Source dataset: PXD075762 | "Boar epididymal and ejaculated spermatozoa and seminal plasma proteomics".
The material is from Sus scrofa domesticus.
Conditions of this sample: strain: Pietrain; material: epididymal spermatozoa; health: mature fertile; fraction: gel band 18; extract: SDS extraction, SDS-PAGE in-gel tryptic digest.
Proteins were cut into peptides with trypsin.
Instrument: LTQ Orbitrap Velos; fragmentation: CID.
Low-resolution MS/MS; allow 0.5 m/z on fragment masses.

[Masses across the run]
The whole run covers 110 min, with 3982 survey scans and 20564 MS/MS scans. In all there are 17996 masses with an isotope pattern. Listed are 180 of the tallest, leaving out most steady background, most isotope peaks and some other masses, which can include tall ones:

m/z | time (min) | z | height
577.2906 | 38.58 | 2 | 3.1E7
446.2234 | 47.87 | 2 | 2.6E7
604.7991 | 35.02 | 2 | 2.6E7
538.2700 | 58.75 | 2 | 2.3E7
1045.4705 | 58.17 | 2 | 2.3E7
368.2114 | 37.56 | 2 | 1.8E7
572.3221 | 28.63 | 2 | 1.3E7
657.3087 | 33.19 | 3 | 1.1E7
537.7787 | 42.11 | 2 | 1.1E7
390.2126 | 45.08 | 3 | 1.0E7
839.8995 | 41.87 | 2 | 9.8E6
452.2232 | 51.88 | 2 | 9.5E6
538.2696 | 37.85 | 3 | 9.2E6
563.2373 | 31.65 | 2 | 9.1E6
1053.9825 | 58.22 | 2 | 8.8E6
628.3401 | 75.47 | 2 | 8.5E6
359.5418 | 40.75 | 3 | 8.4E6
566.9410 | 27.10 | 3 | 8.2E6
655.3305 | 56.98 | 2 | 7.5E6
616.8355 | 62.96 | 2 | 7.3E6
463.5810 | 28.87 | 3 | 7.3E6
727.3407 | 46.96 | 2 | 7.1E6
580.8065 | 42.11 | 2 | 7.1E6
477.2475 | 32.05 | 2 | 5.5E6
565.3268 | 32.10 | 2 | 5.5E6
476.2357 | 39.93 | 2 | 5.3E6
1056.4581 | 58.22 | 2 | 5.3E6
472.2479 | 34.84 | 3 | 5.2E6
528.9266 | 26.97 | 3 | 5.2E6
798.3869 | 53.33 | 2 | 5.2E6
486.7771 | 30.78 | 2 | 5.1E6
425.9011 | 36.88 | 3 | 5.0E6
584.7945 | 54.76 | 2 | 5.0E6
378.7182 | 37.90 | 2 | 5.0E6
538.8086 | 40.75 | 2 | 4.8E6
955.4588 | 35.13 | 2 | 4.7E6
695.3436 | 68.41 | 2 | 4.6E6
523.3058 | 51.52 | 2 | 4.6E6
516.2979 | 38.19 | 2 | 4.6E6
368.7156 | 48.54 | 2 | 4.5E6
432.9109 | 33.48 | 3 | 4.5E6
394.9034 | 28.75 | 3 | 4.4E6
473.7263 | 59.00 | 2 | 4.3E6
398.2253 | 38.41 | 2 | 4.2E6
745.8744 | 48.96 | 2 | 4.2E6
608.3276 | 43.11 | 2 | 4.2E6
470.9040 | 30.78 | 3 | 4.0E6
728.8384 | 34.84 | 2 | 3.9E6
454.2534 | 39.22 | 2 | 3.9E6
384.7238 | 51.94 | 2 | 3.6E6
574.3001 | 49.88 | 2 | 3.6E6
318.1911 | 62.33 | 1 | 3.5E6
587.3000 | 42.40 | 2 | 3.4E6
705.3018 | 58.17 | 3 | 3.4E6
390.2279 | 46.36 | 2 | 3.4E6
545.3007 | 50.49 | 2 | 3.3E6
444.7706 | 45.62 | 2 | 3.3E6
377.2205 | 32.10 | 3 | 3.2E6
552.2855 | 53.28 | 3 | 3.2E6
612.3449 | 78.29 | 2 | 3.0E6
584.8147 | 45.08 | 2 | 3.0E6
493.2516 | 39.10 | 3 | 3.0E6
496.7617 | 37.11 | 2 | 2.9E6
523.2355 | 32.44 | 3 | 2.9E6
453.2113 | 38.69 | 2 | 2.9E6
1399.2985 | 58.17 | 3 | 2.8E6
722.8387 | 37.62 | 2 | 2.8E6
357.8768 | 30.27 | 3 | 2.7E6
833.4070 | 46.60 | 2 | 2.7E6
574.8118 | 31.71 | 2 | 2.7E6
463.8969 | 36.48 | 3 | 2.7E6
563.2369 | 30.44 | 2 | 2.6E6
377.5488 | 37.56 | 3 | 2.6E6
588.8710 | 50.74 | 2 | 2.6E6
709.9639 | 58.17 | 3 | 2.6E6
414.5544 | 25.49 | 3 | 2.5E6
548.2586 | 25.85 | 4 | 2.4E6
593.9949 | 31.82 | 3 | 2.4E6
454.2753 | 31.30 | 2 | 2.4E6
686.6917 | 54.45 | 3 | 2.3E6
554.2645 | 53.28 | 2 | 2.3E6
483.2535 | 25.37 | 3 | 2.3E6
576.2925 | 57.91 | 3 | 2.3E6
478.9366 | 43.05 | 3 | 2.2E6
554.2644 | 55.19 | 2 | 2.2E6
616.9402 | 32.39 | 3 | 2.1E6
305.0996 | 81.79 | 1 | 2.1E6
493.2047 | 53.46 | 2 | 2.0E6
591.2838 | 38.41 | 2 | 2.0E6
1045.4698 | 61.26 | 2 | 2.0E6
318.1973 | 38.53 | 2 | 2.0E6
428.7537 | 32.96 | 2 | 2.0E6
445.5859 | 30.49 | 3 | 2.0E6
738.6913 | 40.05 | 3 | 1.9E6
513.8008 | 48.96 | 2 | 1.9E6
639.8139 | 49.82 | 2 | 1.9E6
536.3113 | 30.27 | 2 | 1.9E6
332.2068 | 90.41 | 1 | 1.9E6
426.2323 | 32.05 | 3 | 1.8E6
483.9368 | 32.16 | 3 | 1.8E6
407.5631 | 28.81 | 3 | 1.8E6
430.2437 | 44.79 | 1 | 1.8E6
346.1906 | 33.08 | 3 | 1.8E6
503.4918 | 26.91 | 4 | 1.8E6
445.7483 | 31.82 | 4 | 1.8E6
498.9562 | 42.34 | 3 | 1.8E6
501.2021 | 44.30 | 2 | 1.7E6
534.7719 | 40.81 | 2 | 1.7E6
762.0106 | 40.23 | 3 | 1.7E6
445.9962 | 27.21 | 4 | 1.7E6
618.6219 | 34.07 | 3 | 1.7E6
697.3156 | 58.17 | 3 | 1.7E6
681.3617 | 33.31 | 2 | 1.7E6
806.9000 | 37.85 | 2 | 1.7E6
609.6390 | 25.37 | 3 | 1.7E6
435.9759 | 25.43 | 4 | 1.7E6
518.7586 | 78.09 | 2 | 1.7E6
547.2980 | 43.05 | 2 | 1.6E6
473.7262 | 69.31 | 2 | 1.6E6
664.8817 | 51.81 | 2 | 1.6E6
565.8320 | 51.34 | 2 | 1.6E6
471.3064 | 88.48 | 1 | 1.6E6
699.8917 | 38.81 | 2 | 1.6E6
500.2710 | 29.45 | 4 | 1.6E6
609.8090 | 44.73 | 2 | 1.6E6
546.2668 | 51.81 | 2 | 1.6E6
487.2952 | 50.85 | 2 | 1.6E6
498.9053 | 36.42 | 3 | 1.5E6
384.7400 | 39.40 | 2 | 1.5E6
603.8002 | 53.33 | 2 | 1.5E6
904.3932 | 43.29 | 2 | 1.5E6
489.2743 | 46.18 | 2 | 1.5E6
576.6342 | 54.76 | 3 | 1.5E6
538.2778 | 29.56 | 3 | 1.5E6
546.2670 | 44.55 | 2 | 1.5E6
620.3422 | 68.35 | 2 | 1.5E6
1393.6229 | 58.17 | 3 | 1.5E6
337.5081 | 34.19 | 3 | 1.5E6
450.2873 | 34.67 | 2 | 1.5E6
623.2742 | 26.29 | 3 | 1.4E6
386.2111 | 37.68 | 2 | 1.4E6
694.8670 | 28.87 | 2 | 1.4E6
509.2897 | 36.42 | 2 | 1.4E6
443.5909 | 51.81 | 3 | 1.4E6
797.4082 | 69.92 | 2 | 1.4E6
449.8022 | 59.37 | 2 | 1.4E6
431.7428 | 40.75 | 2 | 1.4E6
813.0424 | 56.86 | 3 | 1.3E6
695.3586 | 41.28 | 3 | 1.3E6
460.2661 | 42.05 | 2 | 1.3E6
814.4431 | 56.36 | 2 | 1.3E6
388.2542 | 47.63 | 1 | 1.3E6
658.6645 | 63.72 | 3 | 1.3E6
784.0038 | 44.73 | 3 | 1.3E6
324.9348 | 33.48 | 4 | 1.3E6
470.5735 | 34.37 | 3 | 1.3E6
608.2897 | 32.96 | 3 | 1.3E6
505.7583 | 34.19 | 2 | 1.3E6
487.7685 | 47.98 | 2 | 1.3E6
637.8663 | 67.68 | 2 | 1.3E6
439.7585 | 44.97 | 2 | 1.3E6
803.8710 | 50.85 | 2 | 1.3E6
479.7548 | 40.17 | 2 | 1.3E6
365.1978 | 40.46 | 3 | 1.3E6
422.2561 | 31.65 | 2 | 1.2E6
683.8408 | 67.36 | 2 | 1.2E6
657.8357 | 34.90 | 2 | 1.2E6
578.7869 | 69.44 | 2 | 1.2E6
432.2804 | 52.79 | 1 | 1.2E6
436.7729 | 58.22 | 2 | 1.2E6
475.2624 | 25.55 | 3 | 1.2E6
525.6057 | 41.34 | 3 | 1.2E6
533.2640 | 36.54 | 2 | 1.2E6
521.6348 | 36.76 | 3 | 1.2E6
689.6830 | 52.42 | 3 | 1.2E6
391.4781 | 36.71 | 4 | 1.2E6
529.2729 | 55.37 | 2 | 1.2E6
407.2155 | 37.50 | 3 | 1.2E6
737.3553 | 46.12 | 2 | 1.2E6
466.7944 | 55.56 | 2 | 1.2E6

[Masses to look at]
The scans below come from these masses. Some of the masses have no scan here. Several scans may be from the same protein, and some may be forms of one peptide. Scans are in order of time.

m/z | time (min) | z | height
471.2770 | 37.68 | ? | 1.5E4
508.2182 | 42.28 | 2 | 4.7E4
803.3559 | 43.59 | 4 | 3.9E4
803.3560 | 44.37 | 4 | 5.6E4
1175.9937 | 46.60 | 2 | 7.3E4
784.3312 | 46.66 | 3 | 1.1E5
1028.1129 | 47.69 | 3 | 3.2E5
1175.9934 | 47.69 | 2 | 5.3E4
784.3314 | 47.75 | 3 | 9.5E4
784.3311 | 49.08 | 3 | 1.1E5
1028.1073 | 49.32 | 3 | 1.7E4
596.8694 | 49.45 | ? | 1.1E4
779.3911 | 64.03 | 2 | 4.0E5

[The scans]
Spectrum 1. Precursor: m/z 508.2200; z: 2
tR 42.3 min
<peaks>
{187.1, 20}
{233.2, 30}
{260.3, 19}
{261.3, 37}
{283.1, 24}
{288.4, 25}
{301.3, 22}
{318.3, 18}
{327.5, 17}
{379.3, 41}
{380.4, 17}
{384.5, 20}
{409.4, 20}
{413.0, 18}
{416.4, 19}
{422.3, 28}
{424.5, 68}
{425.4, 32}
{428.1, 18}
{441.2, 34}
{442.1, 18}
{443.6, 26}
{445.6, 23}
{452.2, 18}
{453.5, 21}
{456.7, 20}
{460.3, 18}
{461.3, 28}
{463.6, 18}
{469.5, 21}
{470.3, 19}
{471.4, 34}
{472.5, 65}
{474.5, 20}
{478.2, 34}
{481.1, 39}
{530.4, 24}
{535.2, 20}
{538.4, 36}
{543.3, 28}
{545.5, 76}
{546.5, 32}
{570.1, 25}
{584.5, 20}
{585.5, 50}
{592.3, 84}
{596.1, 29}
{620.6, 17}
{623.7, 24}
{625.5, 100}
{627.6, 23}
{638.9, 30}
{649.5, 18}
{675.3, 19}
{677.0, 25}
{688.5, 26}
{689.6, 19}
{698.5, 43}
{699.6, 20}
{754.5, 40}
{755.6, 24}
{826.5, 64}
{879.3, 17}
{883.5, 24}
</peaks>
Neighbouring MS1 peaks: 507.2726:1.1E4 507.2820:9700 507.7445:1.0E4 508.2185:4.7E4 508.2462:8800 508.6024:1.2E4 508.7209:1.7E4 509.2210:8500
Call: FIYGGC[+57.0215]QGN - 0.99
Ions assigned: 318.3: y3; 478.2: y4; 535.2: y5; 592.3: y6; 261.3: b2; 424.5: b3; 538.4: b5; 698.5: b6; 826.5: b7; 883.5: b8; 233.2: a2; 699.6: b6 isotope

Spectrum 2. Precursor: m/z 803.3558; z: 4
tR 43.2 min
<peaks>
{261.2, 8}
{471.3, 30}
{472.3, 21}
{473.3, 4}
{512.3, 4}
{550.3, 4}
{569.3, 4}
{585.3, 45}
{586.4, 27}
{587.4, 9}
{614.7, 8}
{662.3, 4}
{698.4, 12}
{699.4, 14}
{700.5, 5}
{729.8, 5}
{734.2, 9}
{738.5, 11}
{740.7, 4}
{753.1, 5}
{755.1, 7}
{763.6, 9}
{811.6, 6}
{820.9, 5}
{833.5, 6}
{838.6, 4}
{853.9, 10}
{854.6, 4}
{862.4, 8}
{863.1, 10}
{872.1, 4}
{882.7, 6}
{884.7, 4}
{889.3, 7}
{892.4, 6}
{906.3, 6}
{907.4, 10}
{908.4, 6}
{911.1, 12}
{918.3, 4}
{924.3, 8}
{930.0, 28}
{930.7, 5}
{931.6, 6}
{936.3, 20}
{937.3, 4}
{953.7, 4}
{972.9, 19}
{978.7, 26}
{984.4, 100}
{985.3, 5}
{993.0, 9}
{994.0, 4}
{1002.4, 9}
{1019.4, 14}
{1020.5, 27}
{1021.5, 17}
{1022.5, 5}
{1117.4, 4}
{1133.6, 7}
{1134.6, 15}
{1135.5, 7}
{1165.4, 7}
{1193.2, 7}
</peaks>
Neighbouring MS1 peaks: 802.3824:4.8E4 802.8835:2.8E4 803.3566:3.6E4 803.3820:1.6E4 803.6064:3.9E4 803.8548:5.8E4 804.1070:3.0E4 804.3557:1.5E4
Call: FIYGGC[+57.0215]QGNNN[+0.9840]NFQSENVC[+57.0215]KDIC[+57.0215]SQKK - 0.20; FIYGGC[+57.0215]QGNN[+0.9840]NNFQSENVC[+57.0215]KDIC[+57.0215]SQKK - 0.15; FIYGGC[+57.0215]QGN[+0.9840]NNNFQSENVC[+57.0215]KDIC[+57.0215]SQKK - 0.15; FIYGGC[+57.0215]QGNNNNFQSENVC[+57.0215]KDIC[+57.0215]SQ[+0.9840]KK - 0.10
Ions assigned, taking the likeliest candidate: 763.6: y6; 862.4: y14++; 936.3: y15++; 993.0: y16++; 1193.2: y20++; 911.1: y23+++; 930.0: y24+++; 984.4: y25+++; 261.2: b2; 698.4: b6; 907.4: b16-H2O++

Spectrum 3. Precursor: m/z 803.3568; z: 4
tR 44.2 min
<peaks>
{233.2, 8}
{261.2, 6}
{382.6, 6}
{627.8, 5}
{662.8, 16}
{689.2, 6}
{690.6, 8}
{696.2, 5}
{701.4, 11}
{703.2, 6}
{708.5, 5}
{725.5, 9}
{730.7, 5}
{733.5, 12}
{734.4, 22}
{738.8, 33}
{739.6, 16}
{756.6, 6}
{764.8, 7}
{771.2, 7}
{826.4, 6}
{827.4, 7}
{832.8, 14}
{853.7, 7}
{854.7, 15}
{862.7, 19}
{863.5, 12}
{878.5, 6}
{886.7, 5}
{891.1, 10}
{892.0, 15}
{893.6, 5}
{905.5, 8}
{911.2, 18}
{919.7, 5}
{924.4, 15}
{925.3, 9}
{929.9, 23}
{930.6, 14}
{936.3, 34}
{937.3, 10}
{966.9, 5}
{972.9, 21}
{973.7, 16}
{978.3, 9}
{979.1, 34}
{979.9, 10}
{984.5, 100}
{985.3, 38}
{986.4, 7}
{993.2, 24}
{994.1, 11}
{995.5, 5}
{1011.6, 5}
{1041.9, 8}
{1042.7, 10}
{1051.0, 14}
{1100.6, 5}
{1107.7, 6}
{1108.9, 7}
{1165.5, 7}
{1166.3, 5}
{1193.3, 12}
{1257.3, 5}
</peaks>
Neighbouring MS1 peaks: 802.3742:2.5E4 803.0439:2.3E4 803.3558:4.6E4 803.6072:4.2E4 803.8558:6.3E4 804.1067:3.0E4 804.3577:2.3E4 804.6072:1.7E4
Call: FIYGGC[+57.0215]QGNNNNFQSEN[+0.9840]VC[+57.0215]KDIC[+57.0215]SQKK - 0.20; FIYGGC[+57.0215]QGNNN[+0.9840]NFQSENVC[+57.0215]KDIC[+57.0215]SQKK - 0.15; FIYGGC[+57.0215]QGNNNN[+0.9840]FQSENVC[+57.0215]KDIC[+57.0215]SQKK - 0.15; FIYGGC[+57.0215]QGNNNNFQ[+0.9840]SENVC[+57.0215]KDIC[+57.0215]SQKK - 0.10
Ions assigned, taking the likeliest candidate: 878.5: y7; 862.7: y14++; 936.3: y15++; 993.2: y16++; 662.8: y16+++; 1107.7: y18++; 738.8: y18+++; 1193.3: y20++; 1257.3: y21++; 892.0: y22+++; 929.9: y24+++; 261.2: b2; 826.4: b7; 233.2: a2; 984.5: y25+++ or y16-H2O++

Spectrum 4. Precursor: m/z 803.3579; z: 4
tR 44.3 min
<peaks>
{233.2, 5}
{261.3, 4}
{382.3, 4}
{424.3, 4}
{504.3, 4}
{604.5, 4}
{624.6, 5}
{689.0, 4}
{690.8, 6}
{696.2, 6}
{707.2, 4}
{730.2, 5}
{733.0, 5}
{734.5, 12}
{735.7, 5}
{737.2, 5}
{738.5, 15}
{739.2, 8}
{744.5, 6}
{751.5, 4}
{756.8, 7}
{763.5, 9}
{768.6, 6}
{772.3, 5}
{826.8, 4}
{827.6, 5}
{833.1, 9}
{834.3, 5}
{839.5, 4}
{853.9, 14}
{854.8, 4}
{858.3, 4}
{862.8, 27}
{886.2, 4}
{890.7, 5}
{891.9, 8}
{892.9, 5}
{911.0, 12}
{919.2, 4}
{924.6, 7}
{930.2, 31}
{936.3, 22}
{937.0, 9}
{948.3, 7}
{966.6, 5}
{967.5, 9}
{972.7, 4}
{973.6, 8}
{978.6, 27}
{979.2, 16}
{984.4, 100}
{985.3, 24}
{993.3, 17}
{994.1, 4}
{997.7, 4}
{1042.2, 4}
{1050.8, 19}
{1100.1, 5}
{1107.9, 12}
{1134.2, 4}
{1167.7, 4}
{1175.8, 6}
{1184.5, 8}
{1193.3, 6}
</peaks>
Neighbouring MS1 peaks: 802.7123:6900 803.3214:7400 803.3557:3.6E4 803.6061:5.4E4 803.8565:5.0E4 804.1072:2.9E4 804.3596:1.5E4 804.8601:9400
Call: FIYGGC[+57.0215]QGNNNNFQSEN[+0.9840]VC[+57.0215]KDIC[+57.0215]SQKK - 0.35; FIYGGC[+57.0215]QGNNNNFQSENVC[+57.0215]KDIC[+57.0215]SQ[+0.9840]KK - 0.20; FIYGGC[+57.0215]QGNNNNFQ[+0.9840]SENVC[+57.0215]KDIC[+57.0215]SQKK - 0.10; FIYGGC[+57.0215]QGNNNN[+0.9840]FQSENVC[+57.0215]KDIC[+57.0215]SQKK - 0.05
Ions assigned, taking the likeliest candidate: 763.5: y6; 862.8: y14++; 936.3: y15++; 993.3: y16++; 1050.8: y17++; 1107.9: y18++; 1193.3: y20++; 891.9: y22+++; 911.0: y23+++; 930.2: y24+++; 984.4: y25+++; 261.3: b2; 424.3: b3; 973.6: b17++; 853.9: y14-H2O++; 233.2: a2

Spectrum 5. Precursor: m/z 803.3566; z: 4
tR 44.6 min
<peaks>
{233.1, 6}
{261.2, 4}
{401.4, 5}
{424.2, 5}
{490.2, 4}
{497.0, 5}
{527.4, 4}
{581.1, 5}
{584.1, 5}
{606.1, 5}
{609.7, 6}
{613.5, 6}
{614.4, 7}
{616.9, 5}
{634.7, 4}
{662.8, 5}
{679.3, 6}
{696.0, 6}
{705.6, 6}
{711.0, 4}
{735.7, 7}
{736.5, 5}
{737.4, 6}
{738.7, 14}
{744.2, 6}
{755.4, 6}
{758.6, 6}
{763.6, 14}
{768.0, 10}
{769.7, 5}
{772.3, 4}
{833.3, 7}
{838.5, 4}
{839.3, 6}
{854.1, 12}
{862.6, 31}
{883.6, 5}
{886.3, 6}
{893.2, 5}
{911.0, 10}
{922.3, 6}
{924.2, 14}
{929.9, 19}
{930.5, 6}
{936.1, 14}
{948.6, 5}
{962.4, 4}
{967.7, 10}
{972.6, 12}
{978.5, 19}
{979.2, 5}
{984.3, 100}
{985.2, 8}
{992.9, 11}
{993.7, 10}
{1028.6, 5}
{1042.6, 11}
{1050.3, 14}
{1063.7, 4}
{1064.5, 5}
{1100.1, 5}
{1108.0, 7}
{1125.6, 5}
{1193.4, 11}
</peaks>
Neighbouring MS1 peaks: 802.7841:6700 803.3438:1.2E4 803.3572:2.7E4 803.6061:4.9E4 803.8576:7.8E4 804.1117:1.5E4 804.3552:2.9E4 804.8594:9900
Call: FIYGGC[+57.0215]QGNNN[+0.9840]NFQSENVC[+57.0215]KDIC[+57.0215]SQKK - 0.35; FIYGGC[+57.0215]QGNN[+0.9840]NNFQSENVC[+57.0215]KDIC[+57.0215]SQKK - 0.20; FIYGGC[+57.0215]QGNNNN[+0.9840]FQSENVC[+57.0215]KDIC[+57.0215]SQKK - 0.15; FIYGGC[+57.0215]QGNNNNFQSEN[+0.9840]VC[+57.0215]KDIC[+57.0215]SQKK - 0.10
Ions assigned, taking the likeliest candidate: 490.2: y4; 763.6: y6; 862.6: y14++; 936.1: y15++; 992.9: y16++; 1050.3: y17++; 738.7: y18+++; 1193.4: y20++; 911.0: y23+++; 929.9: y24+++; 984.3: y25+++; 261.2: b2; 424.2: b3; 233.1: a2

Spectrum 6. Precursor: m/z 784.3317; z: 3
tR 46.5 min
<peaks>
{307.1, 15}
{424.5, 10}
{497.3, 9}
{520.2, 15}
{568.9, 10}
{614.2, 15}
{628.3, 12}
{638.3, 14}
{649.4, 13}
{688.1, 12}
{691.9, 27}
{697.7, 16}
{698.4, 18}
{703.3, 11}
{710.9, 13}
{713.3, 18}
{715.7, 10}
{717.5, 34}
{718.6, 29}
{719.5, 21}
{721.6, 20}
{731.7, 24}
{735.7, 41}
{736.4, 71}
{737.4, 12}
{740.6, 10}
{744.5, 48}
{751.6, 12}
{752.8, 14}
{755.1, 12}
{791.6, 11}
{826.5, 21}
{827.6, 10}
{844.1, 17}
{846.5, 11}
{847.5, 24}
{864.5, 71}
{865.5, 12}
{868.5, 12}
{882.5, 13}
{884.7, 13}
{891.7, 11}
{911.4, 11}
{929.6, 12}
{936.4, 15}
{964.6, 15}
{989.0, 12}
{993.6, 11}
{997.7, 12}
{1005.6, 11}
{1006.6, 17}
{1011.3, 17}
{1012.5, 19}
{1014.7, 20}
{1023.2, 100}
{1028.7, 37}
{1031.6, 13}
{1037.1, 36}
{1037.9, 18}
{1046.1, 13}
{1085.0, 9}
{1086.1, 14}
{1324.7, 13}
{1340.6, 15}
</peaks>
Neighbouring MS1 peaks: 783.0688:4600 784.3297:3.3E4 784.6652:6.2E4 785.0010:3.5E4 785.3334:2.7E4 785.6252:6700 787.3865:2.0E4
Call: FIYGGC[+57.0215]QGNN[+0.9840]NNFQSENVC[+57.0215]K - 0.40; FIYGGC[+57.0215]QGNNN[+0.9840]NFQSENVC[+57.0215]K - 0.30; FIYGGC[+57.0215]QGN[+0.9840]NNNFQSENVC[+57.0215]K - 0.15; FIYGGC[+57.0215]QGNNNN[+0.9840]FQSENVC[+57.0215]K - 0.10
Ions assigned, taking the likeliest candidate: 307.1: y2; 649.4: y5; 736.4: y6; 864.5: y7; 1046.1: y18++; 698.4: b6; 826.5: b7; 1340.6: b12; 744.5: b13++; 1023.2: b18++; 847.5: y7-NH3; 1037.1: y18-H2O++; 964.6: y17++ or b17-H2O++; 737.4: y6 isotope; 865.5: y7 isotope

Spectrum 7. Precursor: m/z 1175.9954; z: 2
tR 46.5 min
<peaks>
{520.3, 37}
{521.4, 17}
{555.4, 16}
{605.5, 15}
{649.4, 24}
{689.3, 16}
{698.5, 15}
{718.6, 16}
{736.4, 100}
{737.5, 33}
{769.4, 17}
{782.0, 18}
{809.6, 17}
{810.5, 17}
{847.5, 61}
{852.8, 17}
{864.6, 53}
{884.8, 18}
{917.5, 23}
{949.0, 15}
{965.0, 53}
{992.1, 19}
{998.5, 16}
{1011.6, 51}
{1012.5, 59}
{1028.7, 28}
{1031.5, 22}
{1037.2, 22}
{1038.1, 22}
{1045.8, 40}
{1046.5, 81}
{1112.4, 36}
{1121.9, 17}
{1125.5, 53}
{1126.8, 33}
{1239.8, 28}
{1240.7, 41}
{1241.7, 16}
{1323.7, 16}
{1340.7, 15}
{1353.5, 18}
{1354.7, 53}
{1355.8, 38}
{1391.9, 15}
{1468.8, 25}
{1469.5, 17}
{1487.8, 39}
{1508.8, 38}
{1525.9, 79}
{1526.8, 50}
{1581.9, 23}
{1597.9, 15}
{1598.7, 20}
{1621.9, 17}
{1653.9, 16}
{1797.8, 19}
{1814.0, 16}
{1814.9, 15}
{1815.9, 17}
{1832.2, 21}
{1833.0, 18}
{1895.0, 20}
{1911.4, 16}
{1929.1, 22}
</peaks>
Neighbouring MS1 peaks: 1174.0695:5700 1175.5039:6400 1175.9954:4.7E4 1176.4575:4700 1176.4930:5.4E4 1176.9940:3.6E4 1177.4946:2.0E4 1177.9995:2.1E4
Against scan 1, the neutral mass is about 1335.55 Da heavier. Shared peaks include that scan's b6. Moved by the same mass: scan 1's y3 to 1653.9 (y14 here), y4 to 1814.0 (y15 here).
Call: FIYGGC[+57.0215]QGN[+0.9840]NNNFQSENVC[+57.0215]K - 0.70; FIYGGC[+57.0215]QGNN[+0.9840]NNFQSENVC[+57.0215]K - 0.20
Ions assigned, taking the likeliest candidate: 520.3: y4; 649.4: y5; 736.4: y6; 864.6: y7; 1011.6: y8; 1125.5: y9; 1239.8: y10; 1353.5: y11; 1468.8: y12; 1525.9: y13; 1653.9: y14; 1814.0: y15; 698.5: b6; 998.5: b9; 1112.4: b10; 1340.7: b12; 1487.8: b13; 1037.2: y18-H2O++; 809.6: b7-NH3; 1323.7: b12-NH3; 1597.9: b14-H2O; 1598.7: b14-NH3; 521.4: y4 isotope; 737.5: y6 isotope; 1526.8: y13 isotope

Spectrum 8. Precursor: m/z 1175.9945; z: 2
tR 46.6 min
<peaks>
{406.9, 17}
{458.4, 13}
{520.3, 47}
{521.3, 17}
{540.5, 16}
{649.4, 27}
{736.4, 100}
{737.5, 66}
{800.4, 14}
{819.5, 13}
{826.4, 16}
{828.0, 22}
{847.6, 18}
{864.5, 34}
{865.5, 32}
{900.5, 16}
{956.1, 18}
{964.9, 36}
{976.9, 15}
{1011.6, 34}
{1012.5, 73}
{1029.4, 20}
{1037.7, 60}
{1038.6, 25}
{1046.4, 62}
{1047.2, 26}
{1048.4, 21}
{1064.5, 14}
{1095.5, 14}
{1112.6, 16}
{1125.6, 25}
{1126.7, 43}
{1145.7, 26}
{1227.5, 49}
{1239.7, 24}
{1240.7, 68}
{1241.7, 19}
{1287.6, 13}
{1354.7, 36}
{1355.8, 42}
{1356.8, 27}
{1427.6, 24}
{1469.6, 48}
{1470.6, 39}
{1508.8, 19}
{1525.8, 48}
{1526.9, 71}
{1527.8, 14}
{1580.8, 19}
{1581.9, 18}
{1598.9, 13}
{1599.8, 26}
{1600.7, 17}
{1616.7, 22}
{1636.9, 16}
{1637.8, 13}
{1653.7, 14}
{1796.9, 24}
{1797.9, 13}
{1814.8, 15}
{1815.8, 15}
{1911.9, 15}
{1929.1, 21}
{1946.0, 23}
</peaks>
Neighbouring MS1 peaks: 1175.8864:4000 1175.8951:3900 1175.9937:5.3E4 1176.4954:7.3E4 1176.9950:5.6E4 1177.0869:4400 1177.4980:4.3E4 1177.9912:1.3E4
Call: FIYGGC[+57.0215]QGNN[+0.9840]NNFQSENVC[+57.0215]K - 0.70; FIYGGC[+57.0215]QGNNN[+0.9840]NFQSENVC[+57.0215]K - 0.10; FIYGGC[+57.0215]QGNNNN[+0.9840]FQSENVC[+57.0215]K - 0.10
Ions assigned, taking the likeliest candidate: 520.3: y4; 649.4: y5; 736.4: y6; 864.5: y7; 1011.6: y8; 1125.6: y9; 1239.7: y10; 1354.7: y11; 1525.8: y13; 1653.7: y14; 826.4: b7; 1112.6: b10; 1946.0: b17; 1508.8: y13-NH3; 1796.9: y15-NH3; 1095.5: b10-NH3; 1469.6: b13-H2O; 1814.8: b16-NH3; 521.3: y4 isotope; 1470.6: b13-H2O isotope; 1797.9: y15-NH3 isotope; 1815.8: b16-NH3 isotope

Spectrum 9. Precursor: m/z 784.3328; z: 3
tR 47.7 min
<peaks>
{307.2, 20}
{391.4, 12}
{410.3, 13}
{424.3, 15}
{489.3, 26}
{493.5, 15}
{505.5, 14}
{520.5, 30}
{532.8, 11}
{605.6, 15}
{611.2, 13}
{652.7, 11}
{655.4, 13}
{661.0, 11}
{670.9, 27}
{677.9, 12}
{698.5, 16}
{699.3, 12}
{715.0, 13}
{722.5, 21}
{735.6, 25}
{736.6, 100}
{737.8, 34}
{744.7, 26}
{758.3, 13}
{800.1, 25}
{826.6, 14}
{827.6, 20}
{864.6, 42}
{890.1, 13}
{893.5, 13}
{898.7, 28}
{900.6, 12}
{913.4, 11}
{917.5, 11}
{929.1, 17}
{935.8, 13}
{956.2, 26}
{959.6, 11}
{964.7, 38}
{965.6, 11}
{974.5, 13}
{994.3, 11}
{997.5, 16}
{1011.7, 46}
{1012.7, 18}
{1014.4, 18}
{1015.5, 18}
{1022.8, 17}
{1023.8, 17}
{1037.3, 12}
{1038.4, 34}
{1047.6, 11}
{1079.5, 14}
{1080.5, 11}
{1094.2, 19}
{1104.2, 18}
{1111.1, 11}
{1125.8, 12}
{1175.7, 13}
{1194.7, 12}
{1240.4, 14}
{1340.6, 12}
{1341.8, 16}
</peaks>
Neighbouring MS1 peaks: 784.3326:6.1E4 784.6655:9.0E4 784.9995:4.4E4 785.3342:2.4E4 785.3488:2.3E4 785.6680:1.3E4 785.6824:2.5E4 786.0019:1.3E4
Compared with scan 1, the neutral mass is about 1335.55 Da heavier. Recurring here: that scan's b3, b6 and b7.
Call: FIYGGC[+57.0215]QGNNN[+0.9840]NFQSENVC[+57.0215]K - 0.50; FIYGGC[+57.0215]QGNN[+0.9840]NNFQSENVC[+57.0215]K - 0.25; FIYGGC[+57.0215]QGNNNN[+0.9840]FQSENVC[+57.0215]K - 0.15
Ions assigned, taking the likeliest candidate: 307.2: y2; 520.5: y4; 736.6: y6; 864.6: y7; 1011.7: y8; 1125.8: y9; 677.9: y11++; 827.6: y14++; 964.7: y17++; 424.3: b3; 698.5: b6; 826.6: b7; 997.5: b9; 1340.6: b12; 670.9: b12++; 744.7: b13++; 1012.7: y8 isotope

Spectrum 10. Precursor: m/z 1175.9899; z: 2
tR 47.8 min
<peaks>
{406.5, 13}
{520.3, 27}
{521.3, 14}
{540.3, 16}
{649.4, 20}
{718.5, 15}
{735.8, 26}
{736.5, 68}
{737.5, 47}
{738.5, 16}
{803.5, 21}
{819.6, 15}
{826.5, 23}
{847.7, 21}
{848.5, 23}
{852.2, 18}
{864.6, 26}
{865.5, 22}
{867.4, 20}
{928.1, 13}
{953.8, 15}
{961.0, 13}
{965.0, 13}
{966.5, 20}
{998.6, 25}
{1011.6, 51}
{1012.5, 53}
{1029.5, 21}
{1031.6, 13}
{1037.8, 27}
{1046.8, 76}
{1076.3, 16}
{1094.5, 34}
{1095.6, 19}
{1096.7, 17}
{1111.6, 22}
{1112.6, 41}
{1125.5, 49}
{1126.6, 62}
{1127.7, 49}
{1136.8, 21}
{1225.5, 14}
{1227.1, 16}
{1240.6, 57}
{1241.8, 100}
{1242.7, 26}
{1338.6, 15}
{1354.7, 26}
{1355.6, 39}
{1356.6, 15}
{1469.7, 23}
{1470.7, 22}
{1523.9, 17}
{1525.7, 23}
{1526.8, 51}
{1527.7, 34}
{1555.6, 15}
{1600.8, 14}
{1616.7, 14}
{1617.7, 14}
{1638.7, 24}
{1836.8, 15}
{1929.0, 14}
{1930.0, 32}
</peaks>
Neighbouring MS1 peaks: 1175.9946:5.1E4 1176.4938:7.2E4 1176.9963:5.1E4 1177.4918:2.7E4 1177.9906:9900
Call: FIYGGC[+57.0215]QGNNNN[+0.9840]FQSENVC[+57.0215]K - 0.50; FIYGGC[+57.0215]QGNNNNFQ[+0.9840]SENVC[+57.0215]K - 0.20; FIYGGC[+57.0215]QGNNN[+0.9840]NFQSENVC[+57.0215]K - 0.15; FIYGGC[+57.0215]QGNNNNFQSEN[+0.9840]VC[+57.0215]K - 0.10
Ions assigned, taking the likeliest candidate: 649.4: y5; 736.5: y6; 864.6: y7; 1011.6: y8; 1126.6: y9; 1240.6: y10; 1354.7: y11; 1525.7: y13; 826.5: b7; 1111.6: b10; 1225.5: b11; 718.5: y6-H2O; 1094.5: b10-NH3; 1469.7: b13-H2O; 520.3: y4 or b5-H2O; 1095.6: b10-NH3 isotope; 1127.7: y9 isotope; 1470.7: b13-H2O isotope

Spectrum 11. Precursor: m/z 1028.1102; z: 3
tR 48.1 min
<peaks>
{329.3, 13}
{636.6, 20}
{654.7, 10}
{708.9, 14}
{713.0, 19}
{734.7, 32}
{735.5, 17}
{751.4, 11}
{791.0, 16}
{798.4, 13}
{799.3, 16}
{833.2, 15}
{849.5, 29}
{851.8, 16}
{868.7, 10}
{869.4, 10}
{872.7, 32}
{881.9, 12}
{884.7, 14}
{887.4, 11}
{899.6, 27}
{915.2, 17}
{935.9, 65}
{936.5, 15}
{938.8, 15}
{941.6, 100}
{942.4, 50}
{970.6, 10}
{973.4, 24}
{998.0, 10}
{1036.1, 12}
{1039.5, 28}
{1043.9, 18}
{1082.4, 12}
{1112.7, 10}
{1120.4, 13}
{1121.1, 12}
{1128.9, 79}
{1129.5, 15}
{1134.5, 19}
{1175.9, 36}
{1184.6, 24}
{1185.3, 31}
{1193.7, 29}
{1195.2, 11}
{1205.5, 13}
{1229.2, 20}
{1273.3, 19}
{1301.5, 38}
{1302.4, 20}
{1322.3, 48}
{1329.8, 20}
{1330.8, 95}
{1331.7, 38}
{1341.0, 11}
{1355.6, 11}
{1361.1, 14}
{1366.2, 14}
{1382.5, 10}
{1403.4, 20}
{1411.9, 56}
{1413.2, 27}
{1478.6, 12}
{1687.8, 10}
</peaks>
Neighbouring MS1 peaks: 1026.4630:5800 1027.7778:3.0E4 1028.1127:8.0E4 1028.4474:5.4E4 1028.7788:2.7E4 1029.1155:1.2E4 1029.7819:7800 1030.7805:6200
Call: FIYGGC[+57.0215]QGNN[+0.9840]NNFQSENVC[+57.0215]KDIC[+57.0215]SQK - 0.20; FIYGGC[+57.0215]QGNNNNFQSENVC[+57.0215]KDIC[+57.0215]SQ[+0.9840]K - 0.15; FIYGGC[+57.0215]QGNNNN[+0.9840]FQSENVC[+57.0215]KDIC[+57.0215]SQK - 0.10; FIYGGC[+57.0215]QGNNN[+0.9840]NFQSENVC[+57.0215]KDIC[+57.0215]SQK - 0.10
Ions assigned, taking the likeliest candidate: 1043.9: y17++; 1128.9: y19++; 1273.3: y21++; 1301.5: y22++; 887.4: y23+++; 1411.9: y24++; 941.6: y24+++; 851.8: b15++; 973.4: b17++; 1361.1: b23++; 799.3: b14-H2O++; 798.4: y13++ or a7

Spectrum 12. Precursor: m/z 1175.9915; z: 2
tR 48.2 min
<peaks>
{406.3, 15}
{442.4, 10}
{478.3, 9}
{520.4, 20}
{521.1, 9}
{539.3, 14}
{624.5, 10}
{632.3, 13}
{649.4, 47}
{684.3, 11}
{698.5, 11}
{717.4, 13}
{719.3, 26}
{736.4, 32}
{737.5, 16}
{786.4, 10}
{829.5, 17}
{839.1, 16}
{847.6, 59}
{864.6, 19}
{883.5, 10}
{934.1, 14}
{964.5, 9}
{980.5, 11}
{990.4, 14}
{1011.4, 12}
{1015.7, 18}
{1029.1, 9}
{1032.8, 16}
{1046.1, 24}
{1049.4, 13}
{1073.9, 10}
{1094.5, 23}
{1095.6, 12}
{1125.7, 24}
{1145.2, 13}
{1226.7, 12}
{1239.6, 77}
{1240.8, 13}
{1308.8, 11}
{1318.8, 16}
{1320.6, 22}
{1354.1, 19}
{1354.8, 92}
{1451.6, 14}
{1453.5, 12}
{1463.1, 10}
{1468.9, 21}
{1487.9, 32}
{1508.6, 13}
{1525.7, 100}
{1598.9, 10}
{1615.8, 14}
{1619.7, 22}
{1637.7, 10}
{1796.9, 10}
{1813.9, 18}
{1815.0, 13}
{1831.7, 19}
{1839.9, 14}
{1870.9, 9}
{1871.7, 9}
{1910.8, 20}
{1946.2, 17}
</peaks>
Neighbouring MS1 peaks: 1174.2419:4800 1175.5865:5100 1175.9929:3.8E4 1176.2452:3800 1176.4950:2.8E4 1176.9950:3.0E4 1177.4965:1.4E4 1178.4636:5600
Compared with scan 1, this peptide measures about 1335.54 Da heavier. The peaks in common include scan 1's b6 and b8. Shifted by that mass: scan 1's y4 to 1813.9 (y15 here), y5 to 1870.9 (y16 here).
Call: FIYGGC[+57.0215]QGNNN[+0.9840]NFQSENVC[+57.0215]K - 0.50; FIYGGC[+57.0215]QGNN[+0.9840]NNFQSENVC[+57.0215]K - 0.40
Ions assigned, taking the likeliest candidate: 649.4: y5; 736.4: y6; 864.6: y7; 1011.4: y8; 1125.7: y9; 1354.8: y11; 1468.9: y12; 1525.7: y13; 1813.9: y15; 1870.9: y16; 964.5: y17++; 1046.1: y18++; 698.5: b6; 883.5: b8; 1226.7: b11; 1487.9: b13; 1615.8: b14; 1831.7: b16; 847.6: y7-NH3; 1796.9: y15-NH3; 1910.8: y17-NH3; 980.5: b9-NH3; 1598.9: b14-NH3; 406.3: y3 or b3-H2O; 520.4: y4 or b5-H2O; 737.5: y6 isotope; 1815.0: y15 isotope

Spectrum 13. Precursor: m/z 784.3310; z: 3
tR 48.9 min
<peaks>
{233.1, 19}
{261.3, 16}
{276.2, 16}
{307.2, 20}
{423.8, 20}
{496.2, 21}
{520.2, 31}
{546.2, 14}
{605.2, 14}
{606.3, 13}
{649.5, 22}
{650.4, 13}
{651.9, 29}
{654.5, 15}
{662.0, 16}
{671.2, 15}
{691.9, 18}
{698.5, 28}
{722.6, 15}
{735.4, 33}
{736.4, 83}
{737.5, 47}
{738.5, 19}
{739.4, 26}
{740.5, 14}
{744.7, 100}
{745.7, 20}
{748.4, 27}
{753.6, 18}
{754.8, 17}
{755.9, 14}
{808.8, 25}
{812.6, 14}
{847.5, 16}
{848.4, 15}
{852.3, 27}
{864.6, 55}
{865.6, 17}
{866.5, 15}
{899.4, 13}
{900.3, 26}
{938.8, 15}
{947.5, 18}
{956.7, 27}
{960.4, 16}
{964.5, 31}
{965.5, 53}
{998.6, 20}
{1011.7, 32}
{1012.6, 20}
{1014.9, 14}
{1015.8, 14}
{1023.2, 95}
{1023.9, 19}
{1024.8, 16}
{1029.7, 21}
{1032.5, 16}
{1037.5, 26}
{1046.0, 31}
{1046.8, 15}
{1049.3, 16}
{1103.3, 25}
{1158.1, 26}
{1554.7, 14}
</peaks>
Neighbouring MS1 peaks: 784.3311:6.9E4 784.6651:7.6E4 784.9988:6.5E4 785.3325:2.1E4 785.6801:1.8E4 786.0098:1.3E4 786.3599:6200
Call: FIYGGC[+57.0215]QGN[+0.9840]NNNFQSENVC[+57.0215]K - 0.35; FIYGGC[+57.0215]QGNN[+0.9840]NNFQSENVC[+57.0215]K - 0.20; FIYGGC[+57.0215]QGNNN[+0.9840]NFQSENVC[+57.0215]K - 0.20; FIYGGC[+57.0215]Q[+0.9840]GNNNNFQSENVC[+57.0215]K - 0.15
Ions assigned, taking the likeliest candidate: 307.2: y2; 520.2: y4; 649.5: y5; 736.4: y6; 864.6: y7; 1011.7: y8; 964.5: y17++; 1046.0: y18++; 261.3: b2; 698.5: b6; 998.6: b9; 671.2: b12++; 744.7: b13++; 808.8: b14++; 852.3: b15++; 1023.2: b18++; 847.5: y7-NH3; 605.2: b11-H2O++; 662.0: b12-H2O++; 737.5: y6 isotope; 865.6: y7 isotope; 1012.6: y8 isotope

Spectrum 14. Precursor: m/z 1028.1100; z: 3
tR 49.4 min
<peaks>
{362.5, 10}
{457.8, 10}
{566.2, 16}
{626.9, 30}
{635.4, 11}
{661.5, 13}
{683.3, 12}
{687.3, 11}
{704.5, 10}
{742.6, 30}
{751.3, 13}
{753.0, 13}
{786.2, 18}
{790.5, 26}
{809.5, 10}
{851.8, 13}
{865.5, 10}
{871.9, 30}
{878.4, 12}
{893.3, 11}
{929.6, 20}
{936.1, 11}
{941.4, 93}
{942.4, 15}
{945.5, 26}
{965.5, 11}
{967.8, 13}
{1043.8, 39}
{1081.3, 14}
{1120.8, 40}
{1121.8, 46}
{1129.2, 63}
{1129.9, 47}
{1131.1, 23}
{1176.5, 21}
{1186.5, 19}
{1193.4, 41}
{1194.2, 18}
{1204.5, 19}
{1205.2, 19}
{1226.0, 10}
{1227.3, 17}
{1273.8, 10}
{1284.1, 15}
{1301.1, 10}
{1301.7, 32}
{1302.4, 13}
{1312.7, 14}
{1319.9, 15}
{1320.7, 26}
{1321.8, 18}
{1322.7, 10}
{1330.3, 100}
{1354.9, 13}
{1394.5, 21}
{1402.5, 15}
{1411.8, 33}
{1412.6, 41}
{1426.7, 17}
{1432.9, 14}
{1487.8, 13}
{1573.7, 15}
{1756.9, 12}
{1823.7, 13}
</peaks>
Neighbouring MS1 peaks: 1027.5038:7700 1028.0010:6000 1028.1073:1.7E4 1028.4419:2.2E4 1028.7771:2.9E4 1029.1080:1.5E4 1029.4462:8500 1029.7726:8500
Call: FIYGGC[+57.0215]QGNNNN[+0.9840]FQSENVC[+57.0215]KDIC[+57.0215]SQK - 0.45; FIYGGC[+57.0215]QGNNNNFQSEN[+0.9840]VC[+57.0215]KDIC[+57.0215]SQK - 0.10; FIYGGC[+57.0215]QGNNN[+0.9840]NFQSENVC[+57.0215]KDIC[+57.0215]SQK - 0.10; FIYGGC[+57.0215]QGNN[+0.9840]NNFQSENVC[+57.0215]KDIC[+57.0215]SQK - 0.10
Ions assigned, taking the likeliest candidate: 635.4: y5; 878.4: y7; 871.9: y14++; 929.6: y15++; 1043.8: y17++; 1129.2: y19++; 753.0: y19+++; 1193.4: y20++; 1301.7: y22++; 1330.3: y23++; 1411.8: y24++; 941.4: y24+++; 1487.8: b13; 851.8: b15++; 865.5: b8-H2O

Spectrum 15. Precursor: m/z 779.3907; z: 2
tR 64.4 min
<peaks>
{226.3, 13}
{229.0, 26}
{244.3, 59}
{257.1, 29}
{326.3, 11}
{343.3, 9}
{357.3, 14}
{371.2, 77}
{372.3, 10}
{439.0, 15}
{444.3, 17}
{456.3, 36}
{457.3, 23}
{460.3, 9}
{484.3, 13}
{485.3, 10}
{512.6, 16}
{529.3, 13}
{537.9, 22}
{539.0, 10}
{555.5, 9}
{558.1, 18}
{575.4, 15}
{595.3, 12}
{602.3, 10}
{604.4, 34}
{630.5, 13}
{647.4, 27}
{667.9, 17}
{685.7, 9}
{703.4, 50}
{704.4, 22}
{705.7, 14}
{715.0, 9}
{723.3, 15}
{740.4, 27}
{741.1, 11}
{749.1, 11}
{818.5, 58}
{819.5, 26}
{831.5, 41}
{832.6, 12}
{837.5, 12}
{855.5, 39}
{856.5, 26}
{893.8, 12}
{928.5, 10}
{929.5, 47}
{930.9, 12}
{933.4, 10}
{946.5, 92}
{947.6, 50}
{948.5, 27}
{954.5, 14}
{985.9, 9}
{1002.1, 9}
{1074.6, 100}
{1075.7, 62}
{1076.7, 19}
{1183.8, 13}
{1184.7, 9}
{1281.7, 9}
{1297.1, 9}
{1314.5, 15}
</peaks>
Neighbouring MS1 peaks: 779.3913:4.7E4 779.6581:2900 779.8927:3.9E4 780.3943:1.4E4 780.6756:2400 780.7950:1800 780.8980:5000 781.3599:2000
Call: C[+39.9949]LNIKQDVC[+57.0215]SLPK - 0.75
Ions assigned: 244.3: y2; 357.3: y3; 444.3: y4; 604.4: y5; 703.4: y6; 818.5: y7; 946.5: y8; 1074.6: y9; 537.9: y9++; 257.1: b2; 371.2: b3; 484.3: b4; 740.4: b6; 855.5: b7; 954.5: b8; 928.5: y8-H2O; 929.5: y8-NH3; 595.3: b5-NH3; 723.3: b6-NH3; 837.5: b7-H2O; 456.3: a4; 343.3: a3 or y6-H2O++; 372.3: b3 isotope; 704.4: y6 isotope; 819.5: y7 isotope; 856.5: b7 isotope; 947.6: y8 isotope; 1075.7: y9 isotope

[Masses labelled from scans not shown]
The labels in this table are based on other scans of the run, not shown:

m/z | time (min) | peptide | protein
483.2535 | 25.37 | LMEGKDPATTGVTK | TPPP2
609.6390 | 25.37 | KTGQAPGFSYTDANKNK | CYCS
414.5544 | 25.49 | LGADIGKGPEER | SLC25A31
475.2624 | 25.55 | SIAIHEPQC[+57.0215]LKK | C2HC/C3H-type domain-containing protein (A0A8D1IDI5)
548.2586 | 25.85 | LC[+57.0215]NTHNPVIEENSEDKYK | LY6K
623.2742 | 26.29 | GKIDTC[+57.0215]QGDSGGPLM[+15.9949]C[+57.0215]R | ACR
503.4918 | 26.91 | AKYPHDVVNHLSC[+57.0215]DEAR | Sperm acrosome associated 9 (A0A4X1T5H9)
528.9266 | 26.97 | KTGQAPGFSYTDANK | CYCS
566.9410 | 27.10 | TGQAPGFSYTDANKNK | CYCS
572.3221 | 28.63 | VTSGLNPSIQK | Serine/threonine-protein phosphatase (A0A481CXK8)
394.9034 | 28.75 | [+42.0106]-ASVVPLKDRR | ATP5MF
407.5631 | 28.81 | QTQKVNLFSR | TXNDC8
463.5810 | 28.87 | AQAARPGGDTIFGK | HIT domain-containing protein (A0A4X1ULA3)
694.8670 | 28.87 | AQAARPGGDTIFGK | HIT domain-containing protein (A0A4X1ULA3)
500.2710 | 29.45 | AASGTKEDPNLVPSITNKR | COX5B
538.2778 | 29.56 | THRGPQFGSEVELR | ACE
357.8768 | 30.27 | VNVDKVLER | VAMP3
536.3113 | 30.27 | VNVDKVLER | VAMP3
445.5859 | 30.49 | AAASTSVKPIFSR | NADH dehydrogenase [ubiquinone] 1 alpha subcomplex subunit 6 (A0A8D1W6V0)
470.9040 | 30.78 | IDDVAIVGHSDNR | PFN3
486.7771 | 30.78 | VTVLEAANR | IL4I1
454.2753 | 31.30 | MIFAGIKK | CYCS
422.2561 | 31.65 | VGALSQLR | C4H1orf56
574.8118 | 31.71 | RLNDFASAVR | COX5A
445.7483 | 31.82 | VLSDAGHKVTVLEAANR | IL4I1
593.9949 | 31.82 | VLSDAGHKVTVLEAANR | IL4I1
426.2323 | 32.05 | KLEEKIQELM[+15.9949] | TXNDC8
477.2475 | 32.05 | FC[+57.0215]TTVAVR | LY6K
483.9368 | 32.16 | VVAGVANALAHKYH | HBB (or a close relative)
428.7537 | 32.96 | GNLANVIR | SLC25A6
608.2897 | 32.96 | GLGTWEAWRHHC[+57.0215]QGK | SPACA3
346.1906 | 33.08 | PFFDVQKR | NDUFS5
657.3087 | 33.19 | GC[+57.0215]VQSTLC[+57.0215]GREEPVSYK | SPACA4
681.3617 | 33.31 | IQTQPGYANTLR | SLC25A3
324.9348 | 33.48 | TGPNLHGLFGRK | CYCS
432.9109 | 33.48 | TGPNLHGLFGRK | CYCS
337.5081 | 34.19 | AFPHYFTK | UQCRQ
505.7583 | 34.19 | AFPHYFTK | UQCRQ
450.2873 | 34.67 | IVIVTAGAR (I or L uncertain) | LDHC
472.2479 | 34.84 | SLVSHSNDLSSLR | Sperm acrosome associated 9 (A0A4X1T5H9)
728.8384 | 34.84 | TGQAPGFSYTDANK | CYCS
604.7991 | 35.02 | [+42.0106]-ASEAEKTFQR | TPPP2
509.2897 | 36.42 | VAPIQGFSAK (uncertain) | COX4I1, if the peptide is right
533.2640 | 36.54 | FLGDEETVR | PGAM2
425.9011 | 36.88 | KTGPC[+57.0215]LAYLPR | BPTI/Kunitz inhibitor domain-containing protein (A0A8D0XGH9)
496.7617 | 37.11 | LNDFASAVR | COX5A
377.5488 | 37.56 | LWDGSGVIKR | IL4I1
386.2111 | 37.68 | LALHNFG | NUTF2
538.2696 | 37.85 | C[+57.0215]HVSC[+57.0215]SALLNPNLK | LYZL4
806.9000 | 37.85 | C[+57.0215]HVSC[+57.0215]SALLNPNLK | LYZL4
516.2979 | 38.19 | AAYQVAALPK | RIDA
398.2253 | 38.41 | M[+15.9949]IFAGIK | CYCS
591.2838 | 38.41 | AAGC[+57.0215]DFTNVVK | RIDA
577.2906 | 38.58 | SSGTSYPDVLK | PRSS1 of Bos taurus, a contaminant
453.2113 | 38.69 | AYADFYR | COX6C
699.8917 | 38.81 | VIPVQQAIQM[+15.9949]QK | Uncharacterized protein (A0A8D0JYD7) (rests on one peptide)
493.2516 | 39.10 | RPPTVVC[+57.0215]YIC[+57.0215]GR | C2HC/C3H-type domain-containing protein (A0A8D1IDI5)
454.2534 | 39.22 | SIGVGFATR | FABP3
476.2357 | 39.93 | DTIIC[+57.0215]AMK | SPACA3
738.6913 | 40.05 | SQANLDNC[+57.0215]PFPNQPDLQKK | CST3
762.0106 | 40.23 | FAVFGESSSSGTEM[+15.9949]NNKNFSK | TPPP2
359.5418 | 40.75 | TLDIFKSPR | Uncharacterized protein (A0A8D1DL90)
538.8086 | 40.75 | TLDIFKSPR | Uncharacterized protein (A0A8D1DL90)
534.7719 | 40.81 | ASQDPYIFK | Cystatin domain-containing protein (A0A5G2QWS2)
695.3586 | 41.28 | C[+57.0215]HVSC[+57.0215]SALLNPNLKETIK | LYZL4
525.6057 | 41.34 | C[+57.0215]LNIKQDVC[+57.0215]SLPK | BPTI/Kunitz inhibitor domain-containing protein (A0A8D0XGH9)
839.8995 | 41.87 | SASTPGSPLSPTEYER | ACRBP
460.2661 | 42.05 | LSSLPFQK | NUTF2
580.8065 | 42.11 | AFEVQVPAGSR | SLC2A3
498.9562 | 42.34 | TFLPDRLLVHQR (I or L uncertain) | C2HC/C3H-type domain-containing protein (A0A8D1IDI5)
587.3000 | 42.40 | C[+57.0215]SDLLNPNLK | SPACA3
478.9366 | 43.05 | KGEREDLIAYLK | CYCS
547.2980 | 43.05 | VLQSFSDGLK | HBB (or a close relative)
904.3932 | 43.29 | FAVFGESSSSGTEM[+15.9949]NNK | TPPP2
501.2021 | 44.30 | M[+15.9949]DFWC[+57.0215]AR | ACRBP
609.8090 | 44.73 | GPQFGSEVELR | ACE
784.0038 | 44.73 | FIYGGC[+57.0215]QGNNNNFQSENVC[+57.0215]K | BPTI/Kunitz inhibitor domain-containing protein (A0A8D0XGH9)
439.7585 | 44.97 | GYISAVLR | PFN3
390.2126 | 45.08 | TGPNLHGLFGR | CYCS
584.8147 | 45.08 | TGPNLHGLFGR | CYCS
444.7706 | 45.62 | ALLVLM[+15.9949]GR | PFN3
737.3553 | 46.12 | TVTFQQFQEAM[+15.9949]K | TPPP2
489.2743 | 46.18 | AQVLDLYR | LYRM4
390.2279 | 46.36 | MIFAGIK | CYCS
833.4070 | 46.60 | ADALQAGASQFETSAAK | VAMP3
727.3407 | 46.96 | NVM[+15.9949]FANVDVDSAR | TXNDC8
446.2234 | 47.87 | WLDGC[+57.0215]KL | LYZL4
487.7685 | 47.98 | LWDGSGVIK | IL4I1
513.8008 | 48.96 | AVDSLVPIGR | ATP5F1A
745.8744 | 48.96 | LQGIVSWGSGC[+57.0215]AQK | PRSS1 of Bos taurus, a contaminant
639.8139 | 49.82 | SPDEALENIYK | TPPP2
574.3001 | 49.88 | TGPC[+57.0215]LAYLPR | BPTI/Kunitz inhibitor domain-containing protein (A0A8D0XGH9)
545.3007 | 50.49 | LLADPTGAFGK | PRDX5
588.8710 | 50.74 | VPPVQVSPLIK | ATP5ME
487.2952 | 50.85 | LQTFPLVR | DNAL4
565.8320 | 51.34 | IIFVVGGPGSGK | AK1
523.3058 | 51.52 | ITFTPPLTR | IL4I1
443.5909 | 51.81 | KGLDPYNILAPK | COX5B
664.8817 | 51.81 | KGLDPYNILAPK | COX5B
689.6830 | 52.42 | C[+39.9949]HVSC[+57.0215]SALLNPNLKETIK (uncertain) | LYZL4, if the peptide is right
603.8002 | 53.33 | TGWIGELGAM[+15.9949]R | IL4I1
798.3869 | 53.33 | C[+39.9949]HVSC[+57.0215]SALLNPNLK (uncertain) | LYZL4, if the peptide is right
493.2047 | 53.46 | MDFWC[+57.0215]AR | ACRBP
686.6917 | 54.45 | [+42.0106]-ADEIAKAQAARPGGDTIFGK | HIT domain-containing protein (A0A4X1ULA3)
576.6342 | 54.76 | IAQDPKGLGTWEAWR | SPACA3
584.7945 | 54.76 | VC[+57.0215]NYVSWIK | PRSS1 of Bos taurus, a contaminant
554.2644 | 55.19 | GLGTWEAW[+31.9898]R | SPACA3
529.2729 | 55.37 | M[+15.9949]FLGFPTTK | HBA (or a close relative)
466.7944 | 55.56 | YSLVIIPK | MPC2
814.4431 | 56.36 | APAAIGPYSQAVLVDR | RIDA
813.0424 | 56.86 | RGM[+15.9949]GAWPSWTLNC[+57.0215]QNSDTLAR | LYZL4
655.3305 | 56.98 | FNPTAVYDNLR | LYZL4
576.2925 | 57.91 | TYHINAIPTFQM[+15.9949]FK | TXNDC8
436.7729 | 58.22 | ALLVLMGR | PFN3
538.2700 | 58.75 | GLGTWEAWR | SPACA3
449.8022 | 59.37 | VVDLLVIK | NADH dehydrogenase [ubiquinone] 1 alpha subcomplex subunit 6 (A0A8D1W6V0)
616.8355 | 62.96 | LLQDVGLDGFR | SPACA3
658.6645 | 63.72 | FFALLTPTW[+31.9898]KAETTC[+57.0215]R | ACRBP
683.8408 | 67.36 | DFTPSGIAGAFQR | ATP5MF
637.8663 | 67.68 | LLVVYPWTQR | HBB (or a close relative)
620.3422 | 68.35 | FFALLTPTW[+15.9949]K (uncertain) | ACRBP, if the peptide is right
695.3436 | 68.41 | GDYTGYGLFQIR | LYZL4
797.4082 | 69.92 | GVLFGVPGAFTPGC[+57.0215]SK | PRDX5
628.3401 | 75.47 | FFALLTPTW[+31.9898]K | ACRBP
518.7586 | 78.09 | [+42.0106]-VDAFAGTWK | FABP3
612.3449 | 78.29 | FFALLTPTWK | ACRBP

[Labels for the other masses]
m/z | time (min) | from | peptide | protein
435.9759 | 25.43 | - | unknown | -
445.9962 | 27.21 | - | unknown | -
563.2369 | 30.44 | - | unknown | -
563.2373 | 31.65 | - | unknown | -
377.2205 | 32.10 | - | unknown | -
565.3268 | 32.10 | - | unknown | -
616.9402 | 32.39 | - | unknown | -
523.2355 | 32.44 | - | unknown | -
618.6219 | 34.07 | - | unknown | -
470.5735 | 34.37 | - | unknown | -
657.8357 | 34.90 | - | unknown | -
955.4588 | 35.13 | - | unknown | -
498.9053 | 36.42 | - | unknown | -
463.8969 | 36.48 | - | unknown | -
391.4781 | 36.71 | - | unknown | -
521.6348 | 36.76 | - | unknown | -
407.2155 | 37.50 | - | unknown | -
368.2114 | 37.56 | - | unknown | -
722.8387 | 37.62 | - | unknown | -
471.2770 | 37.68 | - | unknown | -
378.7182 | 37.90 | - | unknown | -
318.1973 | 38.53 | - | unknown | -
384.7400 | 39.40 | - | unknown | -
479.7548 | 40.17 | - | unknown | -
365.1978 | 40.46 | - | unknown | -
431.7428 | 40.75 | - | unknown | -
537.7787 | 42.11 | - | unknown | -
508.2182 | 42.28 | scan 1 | FIYGGC[+57.0215]QGN | BPTI/Kunitz inhibitor domain-containing protein (A0A8D0XGH9)
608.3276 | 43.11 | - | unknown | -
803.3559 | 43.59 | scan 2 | FIYGGC[+57.0215]QGNNN[+0.9840]NFQSENVC[+57.0215]KDIC[+57.0215]SQKK (only a guess) | BPTI/Kunitz inhibitor domain-containing protein (A0A8D0XGH9), if the peptide is right
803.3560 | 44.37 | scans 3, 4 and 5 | FIYGGC[+57.0215]QGNNNNFQSEN[+0.9840]VC[+57.0215]KDIC[+57.0215]SQKK (only a guess) | BPTI/Kunitz inhibitor domain-containing protein (A0A8D0XGH9), if the peptide is right
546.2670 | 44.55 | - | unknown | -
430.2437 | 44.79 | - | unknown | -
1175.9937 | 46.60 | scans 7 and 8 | FIYGGC[+57.0215]QGNN[+0.9840]NNFQSENVC[+57.0215]K (site uncertain) | BPTI/Kunitz inhibitor domain-containing protein (A0A8D0XGH9)
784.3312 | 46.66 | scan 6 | FIYGGC[+57.0215]QGNN[+0.9840]NNFQSENVC[+57.0215]K (site uncertain) | BPTI/Kunitz inhibitor domain-containing protein (A0A8D0XGH9)
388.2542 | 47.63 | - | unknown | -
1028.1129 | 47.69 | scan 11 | FIYGGC[+57.0215]QGNN[+0.9840]NNFQSENVC[+57.0215]KDIC[+57.0215]SQK (only a guess) | BPTI/Kunitz inhibitor domain-containing protein (A0A8D0XGH9), if the peptide is right
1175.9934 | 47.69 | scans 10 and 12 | FIYGGC[+57.0215]QGNNNN[+0.9840]FQSENVC[+57.0215]K (site uncertain) | BPTI/Kunitz inhibitor domain-containing protein (A0A8D0XGH9)
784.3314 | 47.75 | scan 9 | FIYGGC[+57.0215]QGNNN[+0.9840]NFQSENVC[+57.0215]K (site uncertain) | BPTI/Kunitz inhibitor domain-containing protein (A0A8D0XGH9)
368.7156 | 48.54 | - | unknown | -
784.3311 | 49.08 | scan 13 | FIYGGC[+57.0215]QGN[+0.9840]NNNFQSENVC[+57.0215]K (site uncertain) | BPTI/Kunitz inhibitor domain-containing protein (A0A8D0XGH9)
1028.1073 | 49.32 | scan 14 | FIYGGC[+57.0215]QGNNNN[+0.9840]FQSENVC[+57.0215]KDIC[+57.0215]SQK (only a guess) | BPTI/Kunitz inhibitor domain-containing protein (A0A8D0XGH9), if the peptide is right
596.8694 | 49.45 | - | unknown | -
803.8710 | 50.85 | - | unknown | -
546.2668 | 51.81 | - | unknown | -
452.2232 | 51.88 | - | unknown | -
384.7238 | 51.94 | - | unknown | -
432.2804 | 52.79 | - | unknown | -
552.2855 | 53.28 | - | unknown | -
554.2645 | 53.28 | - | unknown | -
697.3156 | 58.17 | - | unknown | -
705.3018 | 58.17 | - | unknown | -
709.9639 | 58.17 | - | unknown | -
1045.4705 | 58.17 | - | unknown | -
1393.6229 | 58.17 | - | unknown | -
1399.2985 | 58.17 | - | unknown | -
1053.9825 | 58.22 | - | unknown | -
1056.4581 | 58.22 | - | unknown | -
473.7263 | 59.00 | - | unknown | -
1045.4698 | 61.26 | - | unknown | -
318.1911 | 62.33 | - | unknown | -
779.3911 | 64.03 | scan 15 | C[+39.9949]LNIKQDVC[+57.0215]SLPK (uncertain) | BPTI/Kunitz inhibitor domain-containing protein (A0A8D0XGH9), if the peptide is right
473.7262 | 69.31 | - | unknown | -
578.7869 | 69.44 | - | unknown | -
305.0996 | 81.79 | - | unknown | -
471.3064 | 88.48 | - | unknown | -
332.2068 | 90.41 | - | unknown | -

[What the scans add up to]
- Scans 1, 6, 7, 8, 9, 10, 12 and 13: 2 peptides of BPTI/Kunitz inhibitor domain-containing protein (A0A8D0XGH9). These scans cover residues 143-162 of its 175 residues. Scans 2, 3, 4, 5, 11, 14 and 15 may belong here too.